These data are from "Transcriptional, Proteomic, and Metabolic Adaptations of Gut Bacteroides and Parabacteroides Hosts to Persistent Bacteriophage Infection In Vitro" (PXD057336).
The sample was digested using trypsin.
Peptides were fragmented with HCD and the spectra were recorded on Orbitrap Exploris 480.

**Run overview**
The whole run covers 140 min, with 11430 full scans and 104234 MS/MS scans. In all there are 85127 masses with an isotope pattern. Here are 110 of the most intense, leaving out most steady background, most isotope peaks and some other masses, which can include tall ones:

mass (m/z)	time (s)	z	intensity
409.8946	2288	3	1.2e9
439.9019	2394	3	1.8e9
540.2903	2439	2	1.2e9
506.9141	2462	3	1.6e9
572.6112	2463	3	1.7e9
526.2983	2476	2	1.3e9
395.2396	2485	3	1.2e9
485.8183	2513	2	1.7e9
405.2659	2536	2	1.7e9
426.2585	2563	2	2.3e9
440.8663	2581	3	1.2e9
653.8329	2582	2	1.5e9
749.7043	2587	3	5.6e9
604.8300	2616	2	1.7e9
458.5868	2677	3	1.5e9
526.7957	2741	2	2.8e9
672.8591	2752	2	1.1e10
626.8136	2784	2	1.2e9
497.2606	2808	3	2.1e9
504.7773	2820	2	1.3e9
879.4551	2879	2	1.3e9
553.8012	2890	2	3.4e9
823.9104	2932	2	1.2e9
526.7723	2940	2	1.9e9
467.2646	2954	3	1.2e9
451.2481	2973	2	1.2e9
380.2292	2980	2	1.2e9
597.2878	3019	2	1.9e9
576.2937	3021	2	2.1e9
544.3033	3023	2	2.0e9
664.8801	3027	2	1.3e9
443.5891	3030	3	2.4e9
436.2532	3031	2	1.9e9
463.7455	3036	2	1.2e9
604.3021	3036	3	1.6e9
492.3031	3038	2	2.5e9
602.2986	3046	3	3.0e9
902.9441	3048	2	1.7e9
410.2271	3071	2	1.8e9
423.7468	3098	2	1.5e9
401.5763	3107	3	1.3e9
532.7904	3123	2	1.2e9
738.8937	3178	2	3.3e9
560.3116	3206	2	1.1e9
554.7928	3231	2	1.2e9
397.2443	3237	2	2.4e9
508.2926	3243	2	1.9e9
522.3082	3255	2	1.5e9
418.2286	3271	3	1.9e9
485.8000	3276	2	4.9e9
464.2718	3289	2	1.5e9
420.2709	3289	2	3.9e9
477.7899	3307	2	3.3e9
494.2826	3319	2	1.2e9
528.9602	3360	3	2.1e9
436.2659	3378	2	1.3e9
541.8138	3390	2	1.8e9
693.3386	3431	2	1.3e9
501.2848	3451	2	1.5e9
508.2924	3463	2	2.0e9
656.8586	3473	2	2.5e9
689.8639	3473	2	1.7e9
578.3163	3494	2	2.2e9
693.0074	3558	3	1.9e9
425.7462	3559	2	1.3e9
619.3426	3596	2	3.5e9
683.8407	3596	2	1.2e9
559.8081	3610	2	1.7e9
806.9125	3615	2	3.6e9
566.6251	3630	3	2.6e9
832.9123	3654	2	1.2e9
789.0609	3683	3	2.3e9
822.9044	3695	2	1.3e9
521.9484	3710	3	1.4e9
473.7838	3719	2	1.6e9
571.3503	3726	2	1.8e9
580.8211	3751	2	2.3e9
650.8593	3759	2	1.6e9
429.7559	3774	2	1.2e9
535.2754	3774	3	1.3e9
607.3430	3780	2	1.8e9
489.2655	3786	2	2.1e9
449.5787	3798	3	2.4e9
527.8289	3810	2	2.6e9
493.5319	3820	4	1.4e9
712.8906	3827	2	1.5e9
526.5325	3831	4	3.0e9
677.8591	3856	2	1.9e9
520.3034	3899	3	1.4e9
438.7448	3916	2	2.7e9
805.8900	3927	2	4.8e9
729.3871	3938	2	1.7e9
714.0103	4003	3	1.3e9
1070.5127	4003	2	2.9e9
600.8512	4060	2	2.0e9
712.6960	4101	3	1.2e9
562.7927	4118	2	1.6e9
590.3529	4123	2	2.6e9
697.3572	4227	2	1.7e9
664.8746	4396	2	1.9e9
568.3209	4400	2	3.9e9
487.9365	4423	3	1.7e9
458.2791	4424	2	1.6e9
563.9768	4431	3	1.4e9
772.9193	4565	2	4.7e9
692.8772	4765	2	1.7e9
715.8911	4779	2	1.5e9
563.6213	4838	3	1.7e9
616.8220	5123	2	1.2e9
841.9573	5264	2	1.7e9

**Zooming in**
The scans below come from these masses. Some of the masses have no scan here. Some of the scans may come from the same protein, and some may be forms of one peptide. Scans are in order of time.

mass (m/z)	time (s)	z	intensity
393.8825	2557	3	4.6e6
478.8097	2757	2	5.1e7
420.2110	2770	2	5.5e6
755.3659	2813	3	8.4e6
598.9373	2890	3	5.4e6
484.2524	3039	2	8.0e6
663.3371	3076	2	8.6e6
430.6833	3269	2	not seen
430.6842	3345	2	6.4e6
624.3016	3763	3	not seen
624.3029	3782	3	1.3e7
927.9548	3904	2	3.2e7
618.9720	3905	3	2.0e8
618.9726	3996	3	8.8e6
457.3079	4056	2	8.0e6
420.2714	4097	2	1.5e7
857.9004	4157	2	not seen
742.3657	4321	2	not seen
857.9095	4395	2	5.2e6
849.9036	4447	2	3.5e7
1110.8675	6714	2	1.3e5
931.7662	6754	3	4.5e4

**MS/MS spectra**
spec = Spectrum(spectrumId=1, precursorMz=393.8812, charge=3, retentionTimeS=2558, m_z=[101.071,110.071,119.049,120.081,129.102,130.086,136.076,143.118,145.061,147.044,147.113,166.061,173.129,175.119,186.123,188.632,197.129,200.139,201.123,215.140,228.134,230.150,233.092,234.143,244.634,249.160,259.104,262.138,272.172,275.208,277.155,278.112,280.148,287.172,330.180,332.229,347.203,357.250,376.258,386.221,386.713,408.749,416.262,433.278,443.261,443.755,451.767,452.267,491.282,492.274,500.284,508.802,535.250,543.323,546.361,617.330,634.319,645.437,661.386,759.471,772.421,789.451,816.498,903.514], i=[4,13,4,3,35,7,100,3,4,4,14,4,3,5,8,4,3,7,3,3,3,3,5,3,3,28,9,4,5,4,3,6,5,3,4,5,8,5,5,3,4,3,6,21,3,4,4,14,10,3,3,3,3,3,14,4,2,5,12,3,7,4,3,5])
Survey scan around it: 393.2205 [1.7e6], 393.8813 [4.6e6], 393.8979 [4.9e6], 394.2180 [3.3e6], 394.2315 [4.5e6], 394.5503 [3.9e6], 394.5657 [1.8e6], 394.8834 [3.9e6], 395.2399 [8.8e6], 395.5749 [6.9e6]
Proposed sequence: YNLQGIDTKK
P(correct): 90%
Identified fragments: Q immonium (101.071) | y1-H2O+ (129.102) | y1-NH3+ (130.086) | Y immonium (136.076) | y1+ (147.113) | y3++ (188.632) | y2+ (275.208) | b2+ (278.112) | y3+ (376.258) | y7-H2O++ (386.221) | y7-NH3++ (386.713) | y8-NH3++ (443.261) | y8++ (451.767) | y4+ (491.282) | y9-NH3++ (500.284) | y6+ (661.386) | y7-NH3+ (772.421) | y7+ (789.451)
Apparently also in the isolation window: YISGNVLTGKK, charge 3, m/z 393.90; its peaks: b2+ (277.155) | y3+ (332.229) | y4+ (433.278) | b5+ (535.250) | y5+ (546.361) | b6+ (634.319) | y7+ (759.471) | y8+ (816.498)

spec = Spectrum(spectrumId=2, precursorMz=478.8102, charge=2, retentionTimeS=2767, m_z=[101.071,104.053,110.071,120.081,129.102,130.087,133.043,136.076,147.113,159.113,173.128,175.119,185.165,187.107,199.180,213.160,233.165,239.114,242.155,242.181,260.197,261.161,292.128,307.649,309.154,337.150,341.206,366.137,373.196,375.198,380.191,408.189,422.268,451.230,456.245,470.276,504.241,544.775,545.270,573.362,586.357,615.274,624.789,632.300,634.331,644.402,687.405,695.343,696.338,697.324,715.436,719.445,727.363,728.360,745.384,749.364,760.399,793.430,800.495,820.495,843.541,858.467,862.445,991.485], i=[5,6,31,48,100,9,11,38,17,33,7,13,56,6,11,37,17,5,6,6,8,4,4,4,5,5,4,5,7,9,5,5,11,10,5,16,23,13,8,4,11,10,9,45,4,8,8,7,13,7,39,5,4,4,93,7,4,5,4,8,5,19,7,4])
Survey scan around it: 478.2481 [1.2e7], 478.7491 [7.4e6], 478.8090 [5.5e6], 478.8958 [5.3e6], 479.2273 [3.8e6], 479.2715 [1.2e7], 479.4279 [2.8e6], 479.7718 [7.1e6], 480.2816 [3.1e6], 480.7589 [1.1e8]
Proposed sequence: IKAALAELK
P(correct): 90%
Identified fragments: y1-H2O+ (129.102) | y1-NH3+ (130.087) | y1+ (147.113) | y2+ (260.197) | y8++ (422.268) | y5+ (573.362) | y6+ (644.402) | y7+ (715.436)
Apparently also in the isolation window: VLLQEAER, charge 2, m/z 479.27; its peaks: y1+ (175.119) | b2+ (213.160) | y3+ (375.198) | y4+ (504.241) | y5+ (632.300) | y6+ (745.384) | y7+ (858.467)

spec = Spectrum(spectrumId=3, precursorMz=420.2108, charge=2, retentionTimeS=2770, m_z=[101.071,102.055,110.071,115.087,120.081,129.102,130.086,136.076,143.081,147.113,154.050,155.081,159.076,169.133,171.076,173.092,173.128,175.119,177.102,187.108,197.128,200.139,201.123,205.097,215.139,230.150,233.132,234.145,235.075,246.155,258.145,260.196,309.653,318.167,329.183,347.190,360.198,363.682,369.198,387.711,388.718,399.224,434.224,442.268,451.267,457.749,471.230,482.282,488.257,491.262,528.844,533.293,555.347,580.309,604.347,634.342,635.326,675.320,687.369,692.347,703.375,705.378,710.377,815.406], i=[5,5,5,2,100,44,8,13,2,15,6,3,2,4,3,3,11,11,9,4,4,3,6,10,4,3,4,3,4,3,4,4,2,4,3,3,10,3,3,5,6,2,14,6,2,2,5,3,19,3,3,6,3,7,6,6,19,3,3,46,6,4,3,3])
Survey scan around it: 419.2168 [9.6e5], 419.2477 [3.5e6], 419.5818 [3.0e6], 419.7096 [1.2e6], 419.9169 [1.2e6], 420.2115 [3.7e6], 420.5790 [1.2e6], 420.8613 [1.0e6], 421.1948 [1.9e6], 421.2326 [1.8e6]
Proposed sequence: FGFQNAR
P(correct): 99%
Identified fragments: Q immonium (101.071) | F immonium (120.081) | y1+ (175.119) | a2+ (177.102) | b2+ (205.097) | y2+ (246.155) | y5-NH3++ (309.653) | y5++ (318.167) | y3+ (360.198) | y4-NH3+ (471.230) | y4+ (488.257) | y5+ (635.326) | y6-NH3+ (675.320) | y6+ (692.347)
Apparently also in the isolation window: AKEIIATVSAEK, charge 3, m/z 420.58; its peaks: y1+ (147.113) | b2+ (200.139) | b3+ (329.183) | y3+ (347.190) | y4+ (434.224) | b4+ (442.268) | y5+ (533.293) | b5+ (555.347) | y6+ (634.342) | y7+ (705.378)

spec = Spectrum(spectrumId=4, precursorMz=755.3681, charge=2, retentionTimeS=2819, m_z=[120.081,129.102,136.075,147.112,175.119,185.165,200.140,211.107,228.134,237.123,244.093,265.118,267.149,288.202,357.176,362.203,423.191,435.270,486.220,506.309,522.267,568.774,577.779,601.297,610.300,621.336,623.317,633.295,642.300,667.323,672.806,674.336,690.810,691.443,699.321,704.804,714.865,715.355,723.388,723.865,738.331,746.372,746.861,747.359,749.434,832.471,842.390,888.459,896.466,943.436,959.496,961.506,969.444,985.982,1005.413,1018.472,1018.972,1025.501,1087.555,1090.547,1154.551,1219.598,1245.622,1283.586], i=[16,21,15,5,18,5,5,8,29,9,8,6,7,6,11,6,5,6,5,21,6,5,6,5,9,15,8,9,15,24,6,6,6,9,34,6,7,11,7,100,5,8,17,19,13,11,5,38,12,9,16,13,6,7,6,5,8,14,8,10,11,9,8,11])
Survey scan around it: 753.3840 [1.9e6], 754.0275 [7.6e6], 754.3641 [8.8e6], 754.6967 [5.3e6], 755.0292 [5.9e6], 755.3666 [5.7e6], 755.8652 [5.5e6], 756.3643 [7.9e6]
Proposed sequence: YTGTQAPVEEMRK
P(correct): 80%
Identified fragments: y1-H2O+ (129.102) | Y immonium (136.075) | y1+ (147.112) | a2+ (237.123) | b2+ (265.118) | b4+ (423.191) | y11++ (623.317) | precursor-H2O++ (746.372) | precursor-NH3++ (746.861) | precursor-NH3++ isotope (747.359) | y7+ (888.459) | y8+ (959.496) | y9+ (1087.555) | y11+ (1245.622)

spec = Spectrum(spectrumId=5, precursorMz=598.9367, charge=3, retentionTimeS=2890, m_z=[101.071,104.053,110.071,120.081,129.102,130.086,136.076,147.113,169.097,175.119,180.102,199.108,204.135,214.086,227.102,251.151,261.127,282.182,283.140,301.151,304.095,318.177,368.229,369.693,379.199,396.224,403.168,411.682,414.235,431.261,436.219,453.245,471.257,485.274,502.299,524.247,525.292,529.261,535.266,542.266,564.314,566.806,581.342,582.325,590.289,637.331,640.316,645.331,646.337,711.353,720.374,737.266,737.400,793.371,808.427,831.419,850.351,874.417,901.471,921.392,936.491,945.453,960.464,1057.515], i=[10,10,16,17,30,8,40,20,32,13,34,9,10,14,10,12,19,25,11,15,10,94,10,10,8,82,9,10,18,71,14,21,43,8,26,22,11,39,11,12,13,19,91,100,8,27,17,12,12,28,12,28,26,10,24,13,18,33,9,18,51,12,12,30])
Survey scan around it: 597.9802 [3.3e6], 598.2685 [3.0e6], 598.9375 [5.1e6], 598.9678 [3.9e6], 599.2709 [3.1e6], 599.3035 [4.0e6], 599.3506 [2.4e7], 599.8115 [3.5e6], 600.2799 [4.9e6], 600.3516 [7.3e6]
Proposed sequence: no peptide assigned
Some peaks fit a peptide that may have been co-isolated: HLSGEITPEENAQLEK, charge 3, m/z 598.97; its peaks: y1+ (147.113) | b2+ (251.151) | b5+ (524.247) | b6+ (637.331) | y7+ (831.419) | y8+ (960.464) | y9+ (1057.515)

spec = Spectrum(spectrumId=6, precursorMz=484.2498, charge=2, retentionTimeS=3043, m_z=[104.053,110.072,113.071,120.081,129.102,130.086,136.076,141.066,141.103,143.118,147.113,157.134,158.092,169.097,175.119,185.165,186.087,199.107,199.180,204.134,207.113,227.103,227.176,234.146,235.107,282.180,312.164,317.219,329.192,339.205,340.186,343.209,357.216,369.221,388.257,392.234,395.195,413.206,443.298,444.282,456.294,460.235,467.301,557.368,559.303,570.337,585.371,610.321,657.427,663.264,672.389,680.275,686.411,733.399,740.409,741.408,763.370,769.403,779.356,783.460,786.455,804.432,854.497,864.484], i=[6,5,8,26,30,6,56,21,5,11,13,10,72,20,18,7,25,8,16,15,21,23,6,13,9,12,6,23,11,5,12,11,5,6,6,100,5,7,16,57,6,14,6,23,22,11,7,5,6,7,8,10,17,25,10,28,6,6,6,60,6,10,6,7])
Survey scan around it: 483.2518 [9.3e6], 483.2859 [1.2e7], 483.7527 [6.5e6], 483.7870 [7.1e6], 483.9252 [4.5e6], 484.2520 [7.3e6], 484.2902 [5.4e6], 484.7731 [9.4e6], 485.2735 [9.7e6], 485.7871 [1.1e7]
Proposed sequence: YAYNLPAR
P(correct): 85%
Identified fragments: Y immonium (136.076) | y1-NH3+ (158.092) | y1+ (175.119) | a2+ (207.113) | b2+ (235.107) | int LPA (282.180) | y3+ (343.209) | y4+ (456.294) | y5+ (570.337) | y6+ (733.399) | y7+ (804.432)
Apparently also in the isolation window: NAPEIPISK, charge 2, m/z 484.77; its peaks: y1+ (147.113) | b2+ (186.087) | y2+ (234.146) | y4+ (444.282) | y5+ (557.368) | y6+ (686.411) | y7+ (783.460) | y8+ (854.497)

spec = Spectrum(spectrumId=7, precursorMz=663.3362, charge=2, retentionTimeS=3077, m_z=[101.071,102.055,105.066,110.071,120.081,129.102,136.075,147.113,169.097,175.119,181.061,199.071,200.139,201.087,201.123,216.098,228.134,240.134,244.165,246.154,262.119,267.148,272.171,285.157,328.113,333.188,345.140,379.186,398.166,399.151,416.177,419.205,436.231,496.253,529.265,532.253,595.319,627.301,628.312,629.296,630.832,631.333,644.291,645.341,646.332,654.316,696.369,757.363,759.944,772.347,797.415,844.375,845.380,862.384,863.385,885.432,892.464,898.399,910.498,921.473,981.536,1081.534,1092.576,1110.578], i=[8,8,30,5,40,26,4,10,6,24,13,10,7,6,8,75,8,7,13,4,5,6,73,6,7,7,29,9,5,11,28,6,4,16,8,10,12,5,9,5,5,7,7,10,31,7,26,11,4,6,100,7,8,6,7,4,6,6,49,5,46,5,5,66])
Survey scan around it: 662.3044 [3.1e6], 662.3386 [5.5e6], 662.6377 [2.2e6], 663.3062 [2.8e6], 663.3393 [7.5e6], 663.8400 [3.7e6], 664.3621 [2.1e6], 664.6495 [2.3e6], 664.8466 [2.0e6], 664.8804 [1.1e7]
Proposed sequence: SQEAITTVYSAR
P(correct): 99%
Identified fragments: Q immonium (101.071) | E immonium (102.055) | Y immonium (136.075) | y1+ (175.119) | b2-NH3+ (199.071) | int EA (201.087) | int TV (201.123) | b2+ (216.098) | y2+ (246.154) | b3-NH3+ (328.113) | y3+ (333.188) | b3+ (345.140) | b4-H2O+ (398.166) | b4-NH3+ (399.151) | b4+ (416.177) | y4+ (496.253) | b5+ (529.265) | y5+ (595.319) | y6+ (696.369) | y7+ (797.415) | y8+ (910.498) | y9+ (981.536) | y10-H2O+ (1092.576) | y10+ (1110.578)

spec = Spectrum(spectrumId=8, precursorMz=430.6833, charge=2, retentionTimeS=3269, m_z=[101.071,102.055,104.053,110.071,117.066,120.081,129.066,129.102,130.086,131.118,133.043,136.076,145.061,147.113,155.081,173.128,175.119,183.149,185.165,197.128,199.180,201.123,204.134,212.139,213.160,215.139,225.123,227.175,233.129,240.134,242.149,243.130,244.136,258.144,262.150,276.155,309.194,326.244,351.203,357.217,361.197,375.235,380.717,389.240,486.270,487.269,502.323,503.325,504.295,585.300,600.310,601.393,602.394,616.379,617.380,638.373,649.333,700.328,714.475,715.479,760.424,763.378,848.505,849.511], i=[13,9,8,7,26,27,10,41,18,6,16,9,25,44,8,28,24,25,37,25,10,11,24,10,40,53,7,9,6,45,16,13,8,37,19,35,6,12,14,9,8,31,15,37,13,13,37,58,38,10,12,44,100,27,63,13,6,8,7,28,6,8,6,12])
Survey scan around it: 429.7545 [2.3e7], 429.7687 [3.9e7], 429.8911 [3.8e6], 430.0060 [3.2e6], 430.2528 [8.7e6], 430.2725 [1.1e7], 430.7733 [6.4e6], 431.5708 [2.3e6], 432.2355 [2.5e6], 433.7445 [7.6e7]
Proposed sequence: C(+57.02)DSFFGK
P(correct): 90%
Identified fragments: F immonium (120.081) | y1-H2O+ (129.102) | y1-NH3+ (130.086) | a1+ (133.043) | y1+ (147.113) | y2+ (204.134) | y3+ (351.203) | y5+ (585.300) | y6+ (700.328)
Apparently also in the isolation window: GSIVIIEK, charge 2, m/z 429.77; its peaks: b2+ (145.061) | b3+ (258.144) | y2+ (276.155) | y3+ (389.240) | y4+ (502.323) | y5+ (601.393) | y6+ (714.475)

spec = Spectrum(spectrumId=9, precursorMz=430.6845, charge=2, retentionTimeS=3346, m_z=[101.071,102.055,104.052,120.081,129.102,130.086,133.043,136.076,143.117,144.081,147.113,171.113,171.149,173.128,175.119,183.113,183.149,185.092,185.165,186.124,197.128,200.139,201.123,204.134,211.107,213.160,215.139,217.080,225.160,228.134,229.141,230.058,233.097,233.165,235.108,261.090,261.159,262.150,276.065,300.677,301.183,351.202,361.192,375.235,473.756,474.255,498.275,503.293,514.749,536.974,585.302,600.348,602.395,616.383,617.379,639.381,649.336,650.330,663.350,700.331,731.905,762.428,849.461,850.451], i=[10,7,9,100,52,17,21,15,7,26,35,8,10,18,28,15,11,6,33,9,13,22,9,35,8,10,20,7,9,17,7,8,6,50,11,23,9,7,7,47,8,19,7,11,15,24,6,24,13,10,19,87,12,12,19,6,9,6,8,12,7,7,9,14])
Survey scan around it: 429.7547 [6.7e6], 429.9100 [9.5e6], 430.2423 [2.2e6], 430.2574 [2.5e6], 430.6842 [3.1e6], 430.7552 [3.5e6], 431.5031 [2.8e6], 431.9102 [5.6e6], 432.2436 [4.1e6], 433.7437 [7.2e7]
The same precursor as scan 8. Recurring here: scan 8's y1+, y2+, y3+, y5+ and y6+.
Proposed sequence: C(+57.02)DSFFGK
P(correct): 99%
Identified fragments: F immonium (120.081) | y1-H2O+ (129.102) | y1-NH3+ (130.086) | a1+ (133.043) | y1+ (147.113) | y2-H2O+ (186.124) | y2+ (204.134) | b2+ (276.065) | y3+ (351.202) | y4+ (498.275) | y5+ (585.302) | y6+ (700.331)

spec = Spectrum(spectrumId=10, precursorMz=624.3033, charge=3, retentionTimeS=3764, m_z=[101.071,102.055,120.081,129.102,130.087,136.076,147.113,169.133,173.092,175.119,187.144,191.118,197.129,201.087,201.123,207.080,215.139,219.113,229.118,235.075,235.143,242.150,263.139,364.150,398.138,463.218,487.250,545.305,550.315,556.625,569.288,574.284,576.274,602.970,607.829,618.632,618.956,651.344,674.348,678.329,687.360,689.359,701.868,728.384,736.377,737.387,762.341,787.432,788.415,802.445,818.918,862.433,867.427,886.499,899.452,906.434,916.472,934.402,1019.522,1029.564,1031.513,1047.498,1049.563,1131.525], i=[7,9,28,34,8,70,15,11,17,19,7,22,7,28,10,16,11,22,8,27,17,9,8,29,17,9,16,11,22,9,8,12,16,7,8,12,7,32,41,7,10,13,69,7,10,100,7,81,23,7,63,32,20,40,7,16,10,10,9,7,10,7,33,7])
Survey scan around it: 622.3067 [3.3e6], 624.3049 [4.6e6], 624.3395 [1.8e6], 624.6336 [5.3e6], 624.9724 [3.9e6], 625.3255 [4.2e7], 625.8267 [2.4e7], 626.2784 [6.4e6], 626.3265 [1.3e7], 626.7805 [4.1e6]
Proposed sequence: M(+15.99)SYATSDENIVEAIRR
P(correct): 99%
Identified fragments: E immonium (102.055) | Y immonium (136.076) | y1+ (175.119) | a2+ (207.080) | b2+ (235.075) | b3+ (398.138) | y9++ (550.315) | precursor-CH4SO+++ (602.970) | y10++ (607.829) | precursor-NH3+++ (618.632) | y11++ (651.344) | y12++ (701.868) | y13-H2O++ (728.384) | y13++ (737.387) | y14++ (818.918) | y15++ (862.433)

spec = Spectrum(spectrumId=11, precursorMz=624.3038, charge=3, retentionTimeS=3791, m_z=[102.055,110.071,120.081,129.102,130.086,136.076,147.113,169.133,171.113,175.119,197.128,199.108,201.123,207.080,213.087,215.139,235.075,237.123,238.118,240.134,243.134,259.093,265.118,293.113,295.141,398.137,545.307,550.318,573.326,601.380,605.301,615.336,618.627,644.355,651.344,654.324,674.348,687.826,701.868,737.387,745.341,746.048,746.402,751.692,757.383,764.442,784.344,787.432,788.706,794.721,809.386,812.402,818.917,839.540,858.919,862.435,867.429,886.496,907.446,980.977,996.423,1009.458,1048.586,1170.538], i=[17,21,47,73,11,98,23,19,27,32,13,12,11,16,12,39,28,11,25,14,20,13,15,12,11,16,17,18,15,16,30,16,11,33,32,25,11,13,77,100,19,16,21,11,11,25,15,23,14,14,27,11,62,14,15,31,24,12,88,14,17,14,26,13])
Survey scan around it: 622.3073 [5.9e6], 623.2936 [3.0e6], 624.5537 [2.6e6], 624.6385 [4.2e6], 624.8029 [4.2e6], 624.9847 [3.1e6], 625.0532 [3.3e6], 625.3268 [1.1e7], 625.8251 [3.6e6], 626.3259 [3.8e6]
Same precursor as scan 10 and at about the same time. Shared peaks include that scan's b3+, y1+, y9++, y11++, y12++, y13++, y14++ and y15++.
Proposed sequence: M(+15.99)SYATSDENIVEAIRR
P(correct): 90%
Identified fragments: E immonium (102.055) | Y immonium (136.076) | y1+ (175.119) | a2+ (207.080) | b2+ (235.075) | b3+ (398.137) | y9++ (550.318) | precursor-NH3+++ (618.627) | y11++ (651.344) | y12++ (701.868) | y13++ (737.387) | y14++ (818.917) | y15++ (862.435)

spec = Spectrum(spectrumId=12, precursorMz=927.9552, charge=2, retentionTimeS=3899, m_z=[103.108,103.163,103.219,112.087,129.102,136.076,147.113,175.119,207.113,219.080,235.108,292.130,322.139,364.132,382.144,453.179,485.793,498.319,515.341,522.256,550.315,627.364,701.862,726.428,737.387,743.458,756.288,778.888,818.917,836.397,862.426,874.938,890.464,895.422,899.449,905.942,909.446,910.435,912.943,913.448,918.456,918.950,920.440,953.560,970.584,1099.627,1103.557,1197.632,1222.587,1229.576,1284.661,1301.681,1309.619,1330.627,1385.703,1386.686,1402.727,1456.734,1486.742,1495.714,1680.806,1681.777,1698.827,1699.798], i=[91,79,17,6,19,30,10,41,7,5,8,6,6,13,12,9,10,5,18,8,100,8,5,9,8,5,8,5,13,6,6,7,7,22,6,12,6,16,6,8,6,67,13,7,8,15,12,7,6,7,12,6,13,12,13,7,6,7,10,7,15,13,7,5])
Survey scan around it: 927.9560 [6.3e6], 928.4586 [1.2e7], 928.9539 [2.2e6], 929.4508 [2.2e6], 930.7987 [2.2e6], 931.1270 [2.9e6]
Against scan 10, this peptide measures about 15.99 Da lighter. Recurring here: scan 10's y1+, y9++, y12++, y13++, y14++ and y15++. Shifted by that mass: scan 10's b2+ to 219.080, b3+ to 382.144.
Proposed sequence: MSYATSDENIVEAIRR
P(correct): 99%
Identified fragments: R-NH3 immonium (112.087) | Y immonium (136.076) | y1+ (175.119) | int YA-CO (207.113) | b2+ (219.080) | int YA (235.108) | int SYA (322.139) | b3-H2O+ (364.132) | b3+ (382.144) | b4+ (453.179) | y8++ (485.793) | y4-NH3+ (498.319) | y4+ (515.341) | y9++ (550.315) | y5-NH3+ (627.364) | y12++ (701.862) | y6-NH3+ (726.428) | y13++ (737.387) | y6+ (743.458) | b7+ (756.288) | y14++ (818.917) | y15++ (862.426) | precursor-H2O++ (918.950) | y8-NH3+ (953.560) | y8+ (970.584) | y9+ (1099.627) | y10-NH3+ (1197.632) | y11-NH3+ (1284.661) | y11+ (1301.681) | y12-NH3+ (1385.703) | y12+ (1402.727) | y13-NH3+ (1456.734) | b15+ (1680.806)

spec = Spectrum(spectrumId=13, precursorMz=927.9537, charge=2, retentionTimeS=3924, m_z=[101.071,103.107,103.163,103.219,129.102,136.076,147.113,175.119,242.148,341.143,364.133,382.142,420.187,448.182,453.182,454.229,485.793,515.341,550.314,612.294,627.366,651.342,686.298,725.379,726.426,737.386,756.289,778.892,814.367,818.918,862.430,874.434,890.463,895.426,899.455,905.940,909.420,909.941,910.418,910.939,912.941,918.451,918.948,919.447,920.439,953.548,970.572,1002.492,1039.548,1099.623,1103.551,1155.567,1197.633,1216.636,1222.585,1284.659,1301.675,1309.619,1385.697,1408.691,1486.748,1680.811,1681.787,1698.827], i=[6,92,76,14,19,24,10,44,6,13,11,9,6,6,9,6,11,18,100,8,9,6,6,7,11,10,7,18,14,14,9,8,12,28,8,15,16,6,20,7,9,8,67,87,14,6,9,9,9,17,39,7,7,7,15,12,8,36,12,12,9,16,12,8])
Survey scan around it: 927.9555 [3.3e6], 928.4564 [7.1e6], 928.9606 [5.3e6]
Same precursor as scan 12 and at about the same time. The peaks in common include that scan's y8+, y8++, y9+, y9++, y11+, y13++, y14++ and y15++.
Proposed sequence: MSYATSDENIVEAIRR
P(correct): 99%
Identified fragments: Y immonium (136.076) | y1+ (175.119) | b3-H2O+ (364.133) | b3+ (382.142) | b4+ (453.182) | y8++ (485.793) | y4+ (515.341) | y9++ (550.314) | y11++ (651.342) | y6-NH3+ (726.426) | y13++ (737.386) | b7+ (756.289) | y14++ (818.918) | y15++ (862.430) | precursor-H2O++ (918.948) | precursor-NH3++ (919.447) | y8-NH3+ (953.548) | y8+ (970.572) | y9+ (1099.623) | y10-NH3+ (1197.633) | y11-NH3+ (1284.659) | y11+ (1301.675) | y12-NH3+ (1385.697)

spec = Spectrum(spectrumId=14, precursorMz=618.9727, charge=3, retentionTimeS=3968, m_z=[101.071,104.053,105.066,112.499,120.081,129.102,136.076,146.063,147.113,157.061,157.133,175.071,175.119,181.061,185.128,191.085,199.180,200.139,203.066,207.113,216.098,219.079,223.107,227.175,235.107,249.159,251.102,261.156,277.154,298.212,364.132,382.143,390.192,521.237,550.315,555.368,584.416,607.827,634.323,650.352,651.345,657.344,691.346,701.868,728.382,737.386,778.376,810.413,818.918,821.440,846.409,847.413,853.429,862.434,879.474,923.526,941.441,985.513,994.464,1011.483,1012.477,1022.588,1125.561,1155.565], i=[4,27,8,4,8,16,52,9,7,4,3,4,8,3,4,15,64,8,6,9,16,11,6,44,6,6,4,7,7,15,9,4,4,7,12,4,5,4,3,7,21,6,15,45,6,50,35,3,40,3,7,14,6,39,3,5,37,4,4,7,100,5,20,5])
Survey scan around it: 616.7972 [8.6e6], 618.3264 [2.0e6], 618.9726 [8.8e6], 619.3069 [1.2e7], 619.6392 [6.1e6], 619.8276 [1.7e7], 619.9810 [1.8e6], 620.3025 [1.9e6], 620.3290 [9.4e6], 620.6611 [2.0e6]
The same neutral mass as scan 12, at another charge. Recurring here: that scan's b2+, b3+, y1+, y9++, y12++, y13++, y14++ and y15++.
Proposed sequence: MSYATSDENIVEAIRR
P(correct): 99%
Identified fragments: M immonium (104.053) | Y immonium (136.076) | y1+ (175.119) | a2+ (191.085) | b2+ (219.079) | b3-H2O+ (364.132) | b3+ (382.143) | y9++ (550.315) | y10++ (607.827) | y11++ (651.345) | y12++ (701.868) | y13-H2O++ (728.382) | y13++ (737.386) | y14++ (818.918) | y15-H2O++ (853.429) | y15++ (862.434)
Apparently also in the isolation window: ILAYSGLMENK, charge 2, m/z 619.83; its peaks: y1+ (147.113) | b2+ (227.175) | y2+ (261.156) | b3+ (298.212) | y4+ (521.237) | y5+ (634.323) | y6+ (691.346) | y7+ (778.376) | y8+ (941.441) | y9+ (1012.477) | y10+ (1125.561)

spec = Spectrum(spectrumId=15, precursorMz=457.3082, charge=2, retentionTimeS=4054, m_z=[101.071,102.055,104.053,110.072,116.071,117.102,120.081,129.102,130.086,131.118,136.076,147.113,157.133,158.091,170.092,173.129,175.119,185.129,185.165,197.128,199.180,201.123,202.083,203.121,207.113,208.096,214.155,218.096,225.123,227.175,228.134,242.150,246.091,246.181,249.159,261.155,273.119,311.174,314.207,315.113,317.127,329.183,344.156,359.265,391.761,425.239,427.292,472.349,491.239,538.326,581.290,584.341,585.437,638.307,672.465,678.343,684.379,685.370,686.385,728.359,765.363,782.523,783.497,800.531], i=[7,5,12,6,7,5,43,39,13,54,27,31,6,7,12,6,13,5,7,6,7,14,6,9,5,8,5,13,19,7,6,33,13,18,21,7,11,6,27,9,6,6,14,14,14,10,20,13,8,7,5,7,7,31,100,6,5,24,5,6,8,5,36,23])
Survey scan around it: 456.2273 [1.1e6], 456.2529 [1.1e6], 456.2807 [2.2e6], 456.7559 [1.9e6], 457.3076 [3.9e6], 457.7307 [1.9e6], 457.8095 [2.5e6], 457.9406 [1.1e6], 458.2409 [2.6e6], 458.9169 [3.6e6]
Proposed sequence: LQSILLVK
P(correct): 99%
Identified fragments: Q immonium (101.071) | y1-H2O+ (129.102) | y1-NH3+ (130.086) | y1+ (147.113) | a2+ (214.155) | b2-NH3+ (225.123) | b2+ (242.150) | y2+ (246.181) | b3-H2O+ (311.174) | int SIL (314.207) | b3+ (329.183) | y3+ (359.265) | y7-H2O++ (391.761) | b4-NH3+ (425.239) | int SILL (427.292) | y4+ (472.349) | b5-NH3+ (538.326) | y5+ (585.437) | y6+ (672.465) | y7-NH3+ (783.497) | y7+ (800.531)

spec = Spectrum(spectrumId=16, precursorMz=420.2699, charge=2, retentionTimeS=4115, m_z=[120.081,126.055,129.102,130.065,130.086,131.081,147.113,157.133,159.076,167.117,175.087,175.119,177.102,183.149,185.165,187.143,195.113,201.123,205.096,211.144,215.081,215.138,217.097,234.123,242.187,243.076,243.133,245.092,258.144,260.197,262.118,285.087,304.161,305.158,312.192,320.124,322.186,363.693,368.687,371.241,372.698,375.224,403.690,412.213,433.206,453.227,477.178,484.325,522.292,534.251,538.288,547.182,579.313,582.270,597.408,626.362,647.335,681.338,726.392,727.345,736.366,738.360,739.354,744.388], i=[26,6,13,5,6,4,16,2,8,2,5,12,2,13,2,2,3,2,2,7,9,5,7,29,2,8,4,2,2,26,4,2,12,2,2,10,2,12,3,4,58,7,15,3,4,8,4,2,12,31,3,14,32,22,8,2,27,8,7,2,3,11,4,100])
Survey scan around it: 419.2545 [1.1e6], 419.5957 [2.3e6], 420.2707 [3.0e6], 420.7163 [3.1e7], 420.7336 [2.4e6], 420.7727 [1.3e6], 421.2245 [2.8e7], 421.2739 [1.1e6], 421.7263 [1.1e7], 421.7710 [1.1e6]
Proposed sequence: IELIPVR
P(correct): 80%
Next best: IEIIPVR (confidence 10%)
Identified fragments (best match): y1+ (175.119) | a2+ (215.138) | b2+ (243.133) | y3+ (371.241) | y4+ (484.325) | y5+ (597.408)

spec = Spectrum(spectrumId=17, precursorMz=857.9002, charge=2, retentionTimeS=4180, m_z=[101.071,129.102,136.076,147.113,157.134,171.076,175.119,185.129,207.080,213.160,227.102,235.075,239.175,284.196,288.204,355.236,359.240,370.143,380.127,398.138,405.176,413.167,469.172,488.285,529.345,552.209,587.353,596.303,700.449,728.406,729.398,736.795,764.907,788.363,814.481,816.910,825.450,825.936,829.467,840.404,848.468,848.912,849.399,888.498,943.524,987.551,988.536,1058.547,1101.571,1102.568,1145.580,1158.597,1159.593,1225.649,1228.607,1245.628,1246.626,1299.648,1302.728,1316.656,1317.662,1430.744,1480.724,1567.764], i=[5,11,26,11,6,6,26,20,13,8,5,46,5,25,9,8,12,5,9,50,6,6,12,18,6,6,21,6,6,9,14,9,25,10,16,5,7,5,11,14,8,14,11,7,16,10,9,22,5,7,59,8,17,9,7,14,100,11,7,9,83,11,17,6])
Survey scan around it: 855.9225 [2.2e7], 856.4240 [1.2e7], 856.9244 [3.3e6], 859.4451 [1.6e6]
Compared with scan 10, the neutral mass is about 156.10 Da lighter. Recurring here: scan 10's b2+, b3+ and y1+.
Proposed sequence: M(+15.99)SYATSDENIVEAIR
P(correct): 99%
Identified fragments: Y immonium (136.076) | int AI-CO (157.134) | b2-CH4SO+ (171.076) | y1+ (175.119) | int AI (185.129) | a2+ (207.080) | int IV (213.160) | b2+ (235.075) | y2+ (288.204) | y3+ (359.240) | a3+ (370.143) | b3-H2O+ (380.127) | b3+ (398.138) | b4-CH4SO+ (405.176) | b4+ (469.172) | y4+ (488.285) | b5-H2O+ (552.209) | y5+ (587.353) | y7+ (814.481) | precursor-NH3++ (849.399) | y8+ (943.524) | y9+ (1058.547) | y10+ (1145.580) | y11-H2O+ (1228.607) | y11+ (1246.626) | y12-H2O+ (1299.648) | y12+ (1317.662) | y13+ (1480.724) | y14+ (1567.764)

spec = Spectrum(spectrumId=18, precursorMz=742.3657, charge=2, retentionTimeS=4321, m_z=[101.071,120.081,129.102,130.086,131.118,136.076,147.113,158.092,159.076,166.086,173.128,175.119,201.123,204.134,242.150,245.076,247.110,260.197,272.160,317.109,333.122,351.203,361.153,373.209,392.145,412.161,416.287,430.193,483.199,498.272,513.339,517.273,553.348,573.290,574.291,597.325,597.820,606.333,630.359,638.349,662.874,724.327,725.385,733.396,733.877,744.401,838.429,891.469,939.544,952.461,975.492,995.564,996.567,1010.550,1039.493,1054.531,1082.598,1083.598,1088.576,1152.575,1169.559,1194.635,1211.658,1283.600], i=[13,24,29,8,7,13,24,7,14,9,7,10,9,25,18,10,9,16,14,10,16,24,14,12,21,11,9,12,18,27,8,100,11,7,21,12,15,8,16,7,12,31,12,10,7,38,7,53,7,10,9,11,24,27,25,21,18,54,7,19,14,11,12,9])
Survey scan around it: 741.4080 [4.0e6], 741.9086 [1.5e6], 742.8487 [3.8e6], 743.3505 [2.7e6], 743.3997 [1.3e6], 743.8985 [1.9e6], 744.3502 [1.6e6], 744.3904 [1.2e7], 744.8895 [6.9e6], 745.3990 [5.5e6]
Proposed sequence: LSNDYFNIPSASR
P(correct): 99%
Identified fragments: F immonium (120.081) | Y immonium (136.076) | y1-NH3+ (158.092) | a2+ (173.128) | y1+ (175.119) | b2+ (201.123) | int SND (317.109) | b4+ (430.193) | y5+ (517.273) | y6+ (630.359) | y7+ (744.401) | y8+ (891.469) | y9+ (1054.531) | y10+ (1169.559) | y11+ (1283.600)
Apparently also in the isolation window: NAM(+15.99)LSNM(+15.99)AC(+57.02)SLIK, charge 2, m/z 742.85; its peaks: y1+ (147.113) | y2+ (260.197) | b3+ (333.122) | y8+ (952.461) | y9+ (1039.493) | y10+ (1152.575)

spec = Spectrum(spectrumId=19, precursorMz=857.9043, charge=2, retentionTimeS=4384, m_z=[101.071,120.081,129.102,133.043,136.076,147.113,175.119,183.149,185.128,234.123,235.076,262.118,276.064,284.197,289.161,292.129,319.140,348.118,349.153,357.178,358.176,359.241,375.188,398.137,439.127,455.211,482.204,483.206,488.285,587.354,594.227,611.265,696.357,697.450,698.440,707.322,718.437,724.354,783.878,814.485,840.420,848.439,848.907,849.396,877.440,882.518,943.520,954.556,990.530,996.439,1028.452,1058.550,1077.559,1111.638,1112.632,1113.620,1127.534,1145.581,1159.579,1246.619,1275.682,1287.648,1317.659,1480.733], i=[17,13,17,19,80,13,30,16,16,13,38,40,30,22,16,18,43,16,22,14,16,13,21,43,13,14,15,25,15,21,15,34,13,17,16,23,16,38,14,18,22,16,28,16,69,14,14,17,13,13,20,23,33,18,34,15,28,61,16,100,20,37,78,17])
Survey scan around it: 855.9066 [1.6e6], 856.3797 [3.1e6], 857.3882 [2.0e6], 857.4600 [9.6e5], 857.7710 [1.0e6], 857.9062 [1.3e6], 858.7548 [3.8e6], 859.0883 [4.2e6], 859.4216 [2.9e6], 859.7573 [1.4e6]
Same precursor as scan 17, but 3 min later. Shared peaks include that scan's y5+, y7+, y8+, y9+, y10+, y11+, y12+ and y13+.
Proposed sequence: M(+15.99)SYATSDENIVEAIR
P(correct): 99%
Identified fragments: Y immonium (136.076) | y1+ (175.119) | b2+ (235.076) | int ENI (357.178) | y3+ (359.241) | b3+ (398.137) | y4+ (488.285) | y5+ (587.354) | y7+ (814.485) | precursor-H2O++ (848.907) | precursor-NH3++ (849.396) | y8+ (943.520) | y9+ (1058.550) | y10+ (1145.581) | y11+ (1246.619) | y12+ (1317.659) | y13+ (1480.733)
Apparently also in the isolation window: VTPMHGGQGYVC(+57.02)PISLPAYQAAEK, charge 3, m/z 858.75; its peaks: y1+ (147.113) | y8+ (877.440) | y9+ (990.530) | y10+ (1077.559) | b11+ (1127.534)

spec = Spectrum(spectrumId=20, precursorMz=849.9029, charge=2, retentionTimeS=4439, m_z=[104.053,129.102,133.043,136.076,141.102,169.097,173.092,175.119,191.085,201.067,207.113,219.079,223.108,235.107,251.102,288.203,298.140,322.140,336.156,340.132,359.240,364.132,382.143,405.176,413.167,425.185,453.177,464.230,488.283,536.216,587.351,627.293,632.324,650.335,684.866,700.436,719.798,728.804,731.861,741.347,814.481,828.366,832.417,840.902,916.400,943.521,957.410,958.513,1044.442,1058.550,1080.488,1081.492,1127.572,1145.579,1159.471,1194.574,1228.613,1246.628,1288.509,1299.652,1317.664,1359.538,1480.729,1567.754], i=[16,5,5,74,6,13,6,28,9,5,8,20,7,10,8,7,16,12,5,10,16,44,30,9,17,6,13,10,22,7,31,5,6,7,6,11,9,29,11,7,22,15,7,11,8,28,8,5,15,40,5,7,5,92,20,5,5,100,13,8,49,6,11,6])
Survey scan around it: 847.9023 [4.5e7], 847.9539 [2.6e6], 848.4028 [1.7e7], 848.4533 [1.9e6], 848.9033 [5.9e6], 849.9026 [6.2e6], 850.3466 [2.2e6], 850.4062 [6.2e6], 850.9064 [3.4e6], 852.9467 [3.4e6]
Relative to scan 17, this peptide measures about 15.99 Da lighter. Recurring here: scan 17's y7+, y8+, y9+, y10+, y11+, y12+, y13+ and y14+. Shifted by that mass: that scan's b2+ to 219.079, b3+ to 382.143, b4+ to 453.177.
Proposed sequence: MSYATSDENIVEAIR
P(correct): 99%
Identified fragments: M immonium (104.053) | Y immonium (136.076) | int AT (173.092) | y1+ (175.119) | a2+ (191.085) | b2-H2O+ (201.067) | int YA-CO (207.113) | b2+ (219.079) | int SY-CO (223.108) | int YA (235.107) | int SY (251.102) | y2+ (288.203) | int SYA (322.140) | int YAT (336.156) | y3+ (359.240) | b3-H2O+ (364.132) | b3+ (382.143) | a4+ (425.185) | b4+ (453.177) | y4+ (488.283) | b5-H2O+ (536.216) | y5+ (587.351) | y12-H2O++ (650.335) | y6+ (700.436) | y13-H2O++ (731.861) | y7+ (814.481) | precursor-H2O++ (840.902) | y8+ (943.521) | y9+ (1058.550) | y10-H2O+ (1127.572) | y10+ (1145.579) | y11-H2O+ (1228.613) | y11+ (1246.628) | y12-H2O+ (1299.652) | y12+ (1317.664) | y13+ (1480.729) | y14+ (1567.754)

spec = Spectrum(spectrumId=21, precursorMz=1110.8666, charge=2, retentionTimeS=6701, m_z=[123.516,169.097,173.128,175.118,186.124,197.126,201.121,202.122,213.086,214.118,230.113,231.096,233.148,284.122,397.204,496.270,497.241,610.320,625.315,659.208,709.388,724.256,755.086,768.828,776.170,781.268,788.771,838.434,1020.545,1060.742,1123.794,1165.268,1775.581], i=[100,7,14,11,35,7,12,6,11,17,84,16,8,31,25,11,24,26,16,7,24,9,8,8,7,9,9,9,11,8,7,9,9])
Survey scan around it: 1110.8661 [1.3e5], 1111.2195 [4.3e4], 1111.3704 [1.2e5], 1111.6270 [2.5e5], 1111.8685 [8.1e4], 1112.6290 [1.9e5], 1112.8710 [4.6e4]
Proposed sequence: unknown

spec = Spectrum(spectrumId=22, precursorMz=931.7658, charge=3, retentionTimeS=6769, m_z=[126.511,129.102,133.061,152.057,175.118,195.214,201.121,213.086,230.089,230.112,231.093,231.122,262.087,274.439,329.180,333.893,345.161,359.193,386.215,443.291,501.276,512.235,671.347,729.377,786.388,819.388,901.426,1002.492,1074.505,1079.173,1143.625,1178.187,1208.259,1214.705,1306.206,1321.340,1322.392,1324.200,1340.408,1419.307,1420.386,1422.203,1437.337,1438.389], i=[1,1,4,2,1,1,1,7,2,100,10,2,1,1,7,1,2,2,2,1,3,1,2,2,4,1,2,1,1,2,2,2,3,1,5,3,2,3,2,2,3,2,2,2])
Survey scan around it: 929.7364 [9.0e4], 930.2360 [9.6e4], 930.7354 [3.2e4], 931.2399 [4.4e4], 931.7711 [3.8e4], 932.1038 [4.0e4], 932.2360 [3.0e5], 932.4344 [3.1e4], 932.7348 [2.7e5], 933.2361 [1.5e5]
Proposed sequence: no peptide assigned

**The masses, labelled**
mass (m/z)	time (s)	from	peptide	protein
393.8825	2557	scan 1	YNLQGIDTKK	radA
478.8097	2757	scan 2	IKAALAELK	Aminotransferase (A0A415AB80)
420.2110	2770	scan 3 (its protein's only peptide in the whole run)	FGFQNAR	Thioredoxin (A0AAQ0RRQ8) (rests on one peptide)
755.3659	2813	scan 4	YTGTQAPVEEMRK (uncertain)	Aminotransferase (A0A415AB80), if the peptide is right
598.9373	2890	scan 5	no label	-
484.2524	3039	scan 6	YAYNLPAR	Protein-tyrosine-phosphatase (A0A414LDU0)
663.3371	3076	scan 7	SQEAITTVYSAR	Protein-tyrosine-phosphatase (A0A414LDU0)
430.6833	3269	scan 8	C(+57.02)DSFFGK	Aminotransferase (A0A415AB80)
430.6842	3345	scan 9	C(+57.02)DSFFGK	Aminotransferase (A0A415AB80)
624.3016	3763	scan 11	M(+15.99)SYATSDENIVEAIRR	Aminotransferase (A0A415AB80)
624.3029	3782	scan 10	M(+15.99)SYATSDENIVEAIRR	Aminotransferase (A0A415AB80)
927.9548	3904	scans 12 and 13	MSYATSDENIVEAIRR	Aminotransferase (A0A415AB80)
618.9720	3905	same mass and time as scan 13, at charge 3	MSYATSDENIVEAIRR	Aminotransferase (A0A415AB80)
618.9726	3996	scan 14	MSYATSDENIVEAIRR	Aminotransferase (A0A415AB80)
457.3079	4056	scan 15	LQSILLVK	Protein-tyrosine-phosphatase (A0A414LDU0)
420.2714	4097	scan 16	IELIPVR (I or L uncertain)	radA
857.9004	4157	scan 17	M(+15.99)SYATSDENIVEAIR	Aminotransferase (A0A415AB80)
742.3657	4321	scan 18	LSNDYFNIPSASR	Protein-tyrosine-phosphatase (A0A414LDU0)
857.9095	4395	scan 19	M(+15.99)SYATSDENIVEAIR	Aminotransferase (A0A415AB80)
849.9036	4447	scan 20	MSYATSDENIVEAIR	Aminotransferase (A0A415AB80)
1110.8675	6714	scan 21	no label	-
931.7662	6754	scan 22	no label	-

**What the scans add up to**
- Scans 1 and 16: 2 peptides of DNA repair protein RadA (radA, A0AAQ0LNL3, Bacteroides intestinalis). These scans cover residues 426-435 and 438-444 of its 455 residues.
- Scans 2, 8, 9, 10, 11, 12, 13, 14, 17, 19 and 20: 4 peptides of Aminotransferase (DWZ95_21220, A0A415AB80, Bacteroides intestinalis). These scans cover residues 328-334 and 373-397 of its 397 residues. Scan 4 may belong here too.
- Scans 6, 7, 15 and 18: 4 peptides of Protein-tyrosine-phosphatase (DW712_07335, A0A414LDU0, Bacteroides intestinalis). These scans cover residues 278-310 and 346-353 of its 356 residues.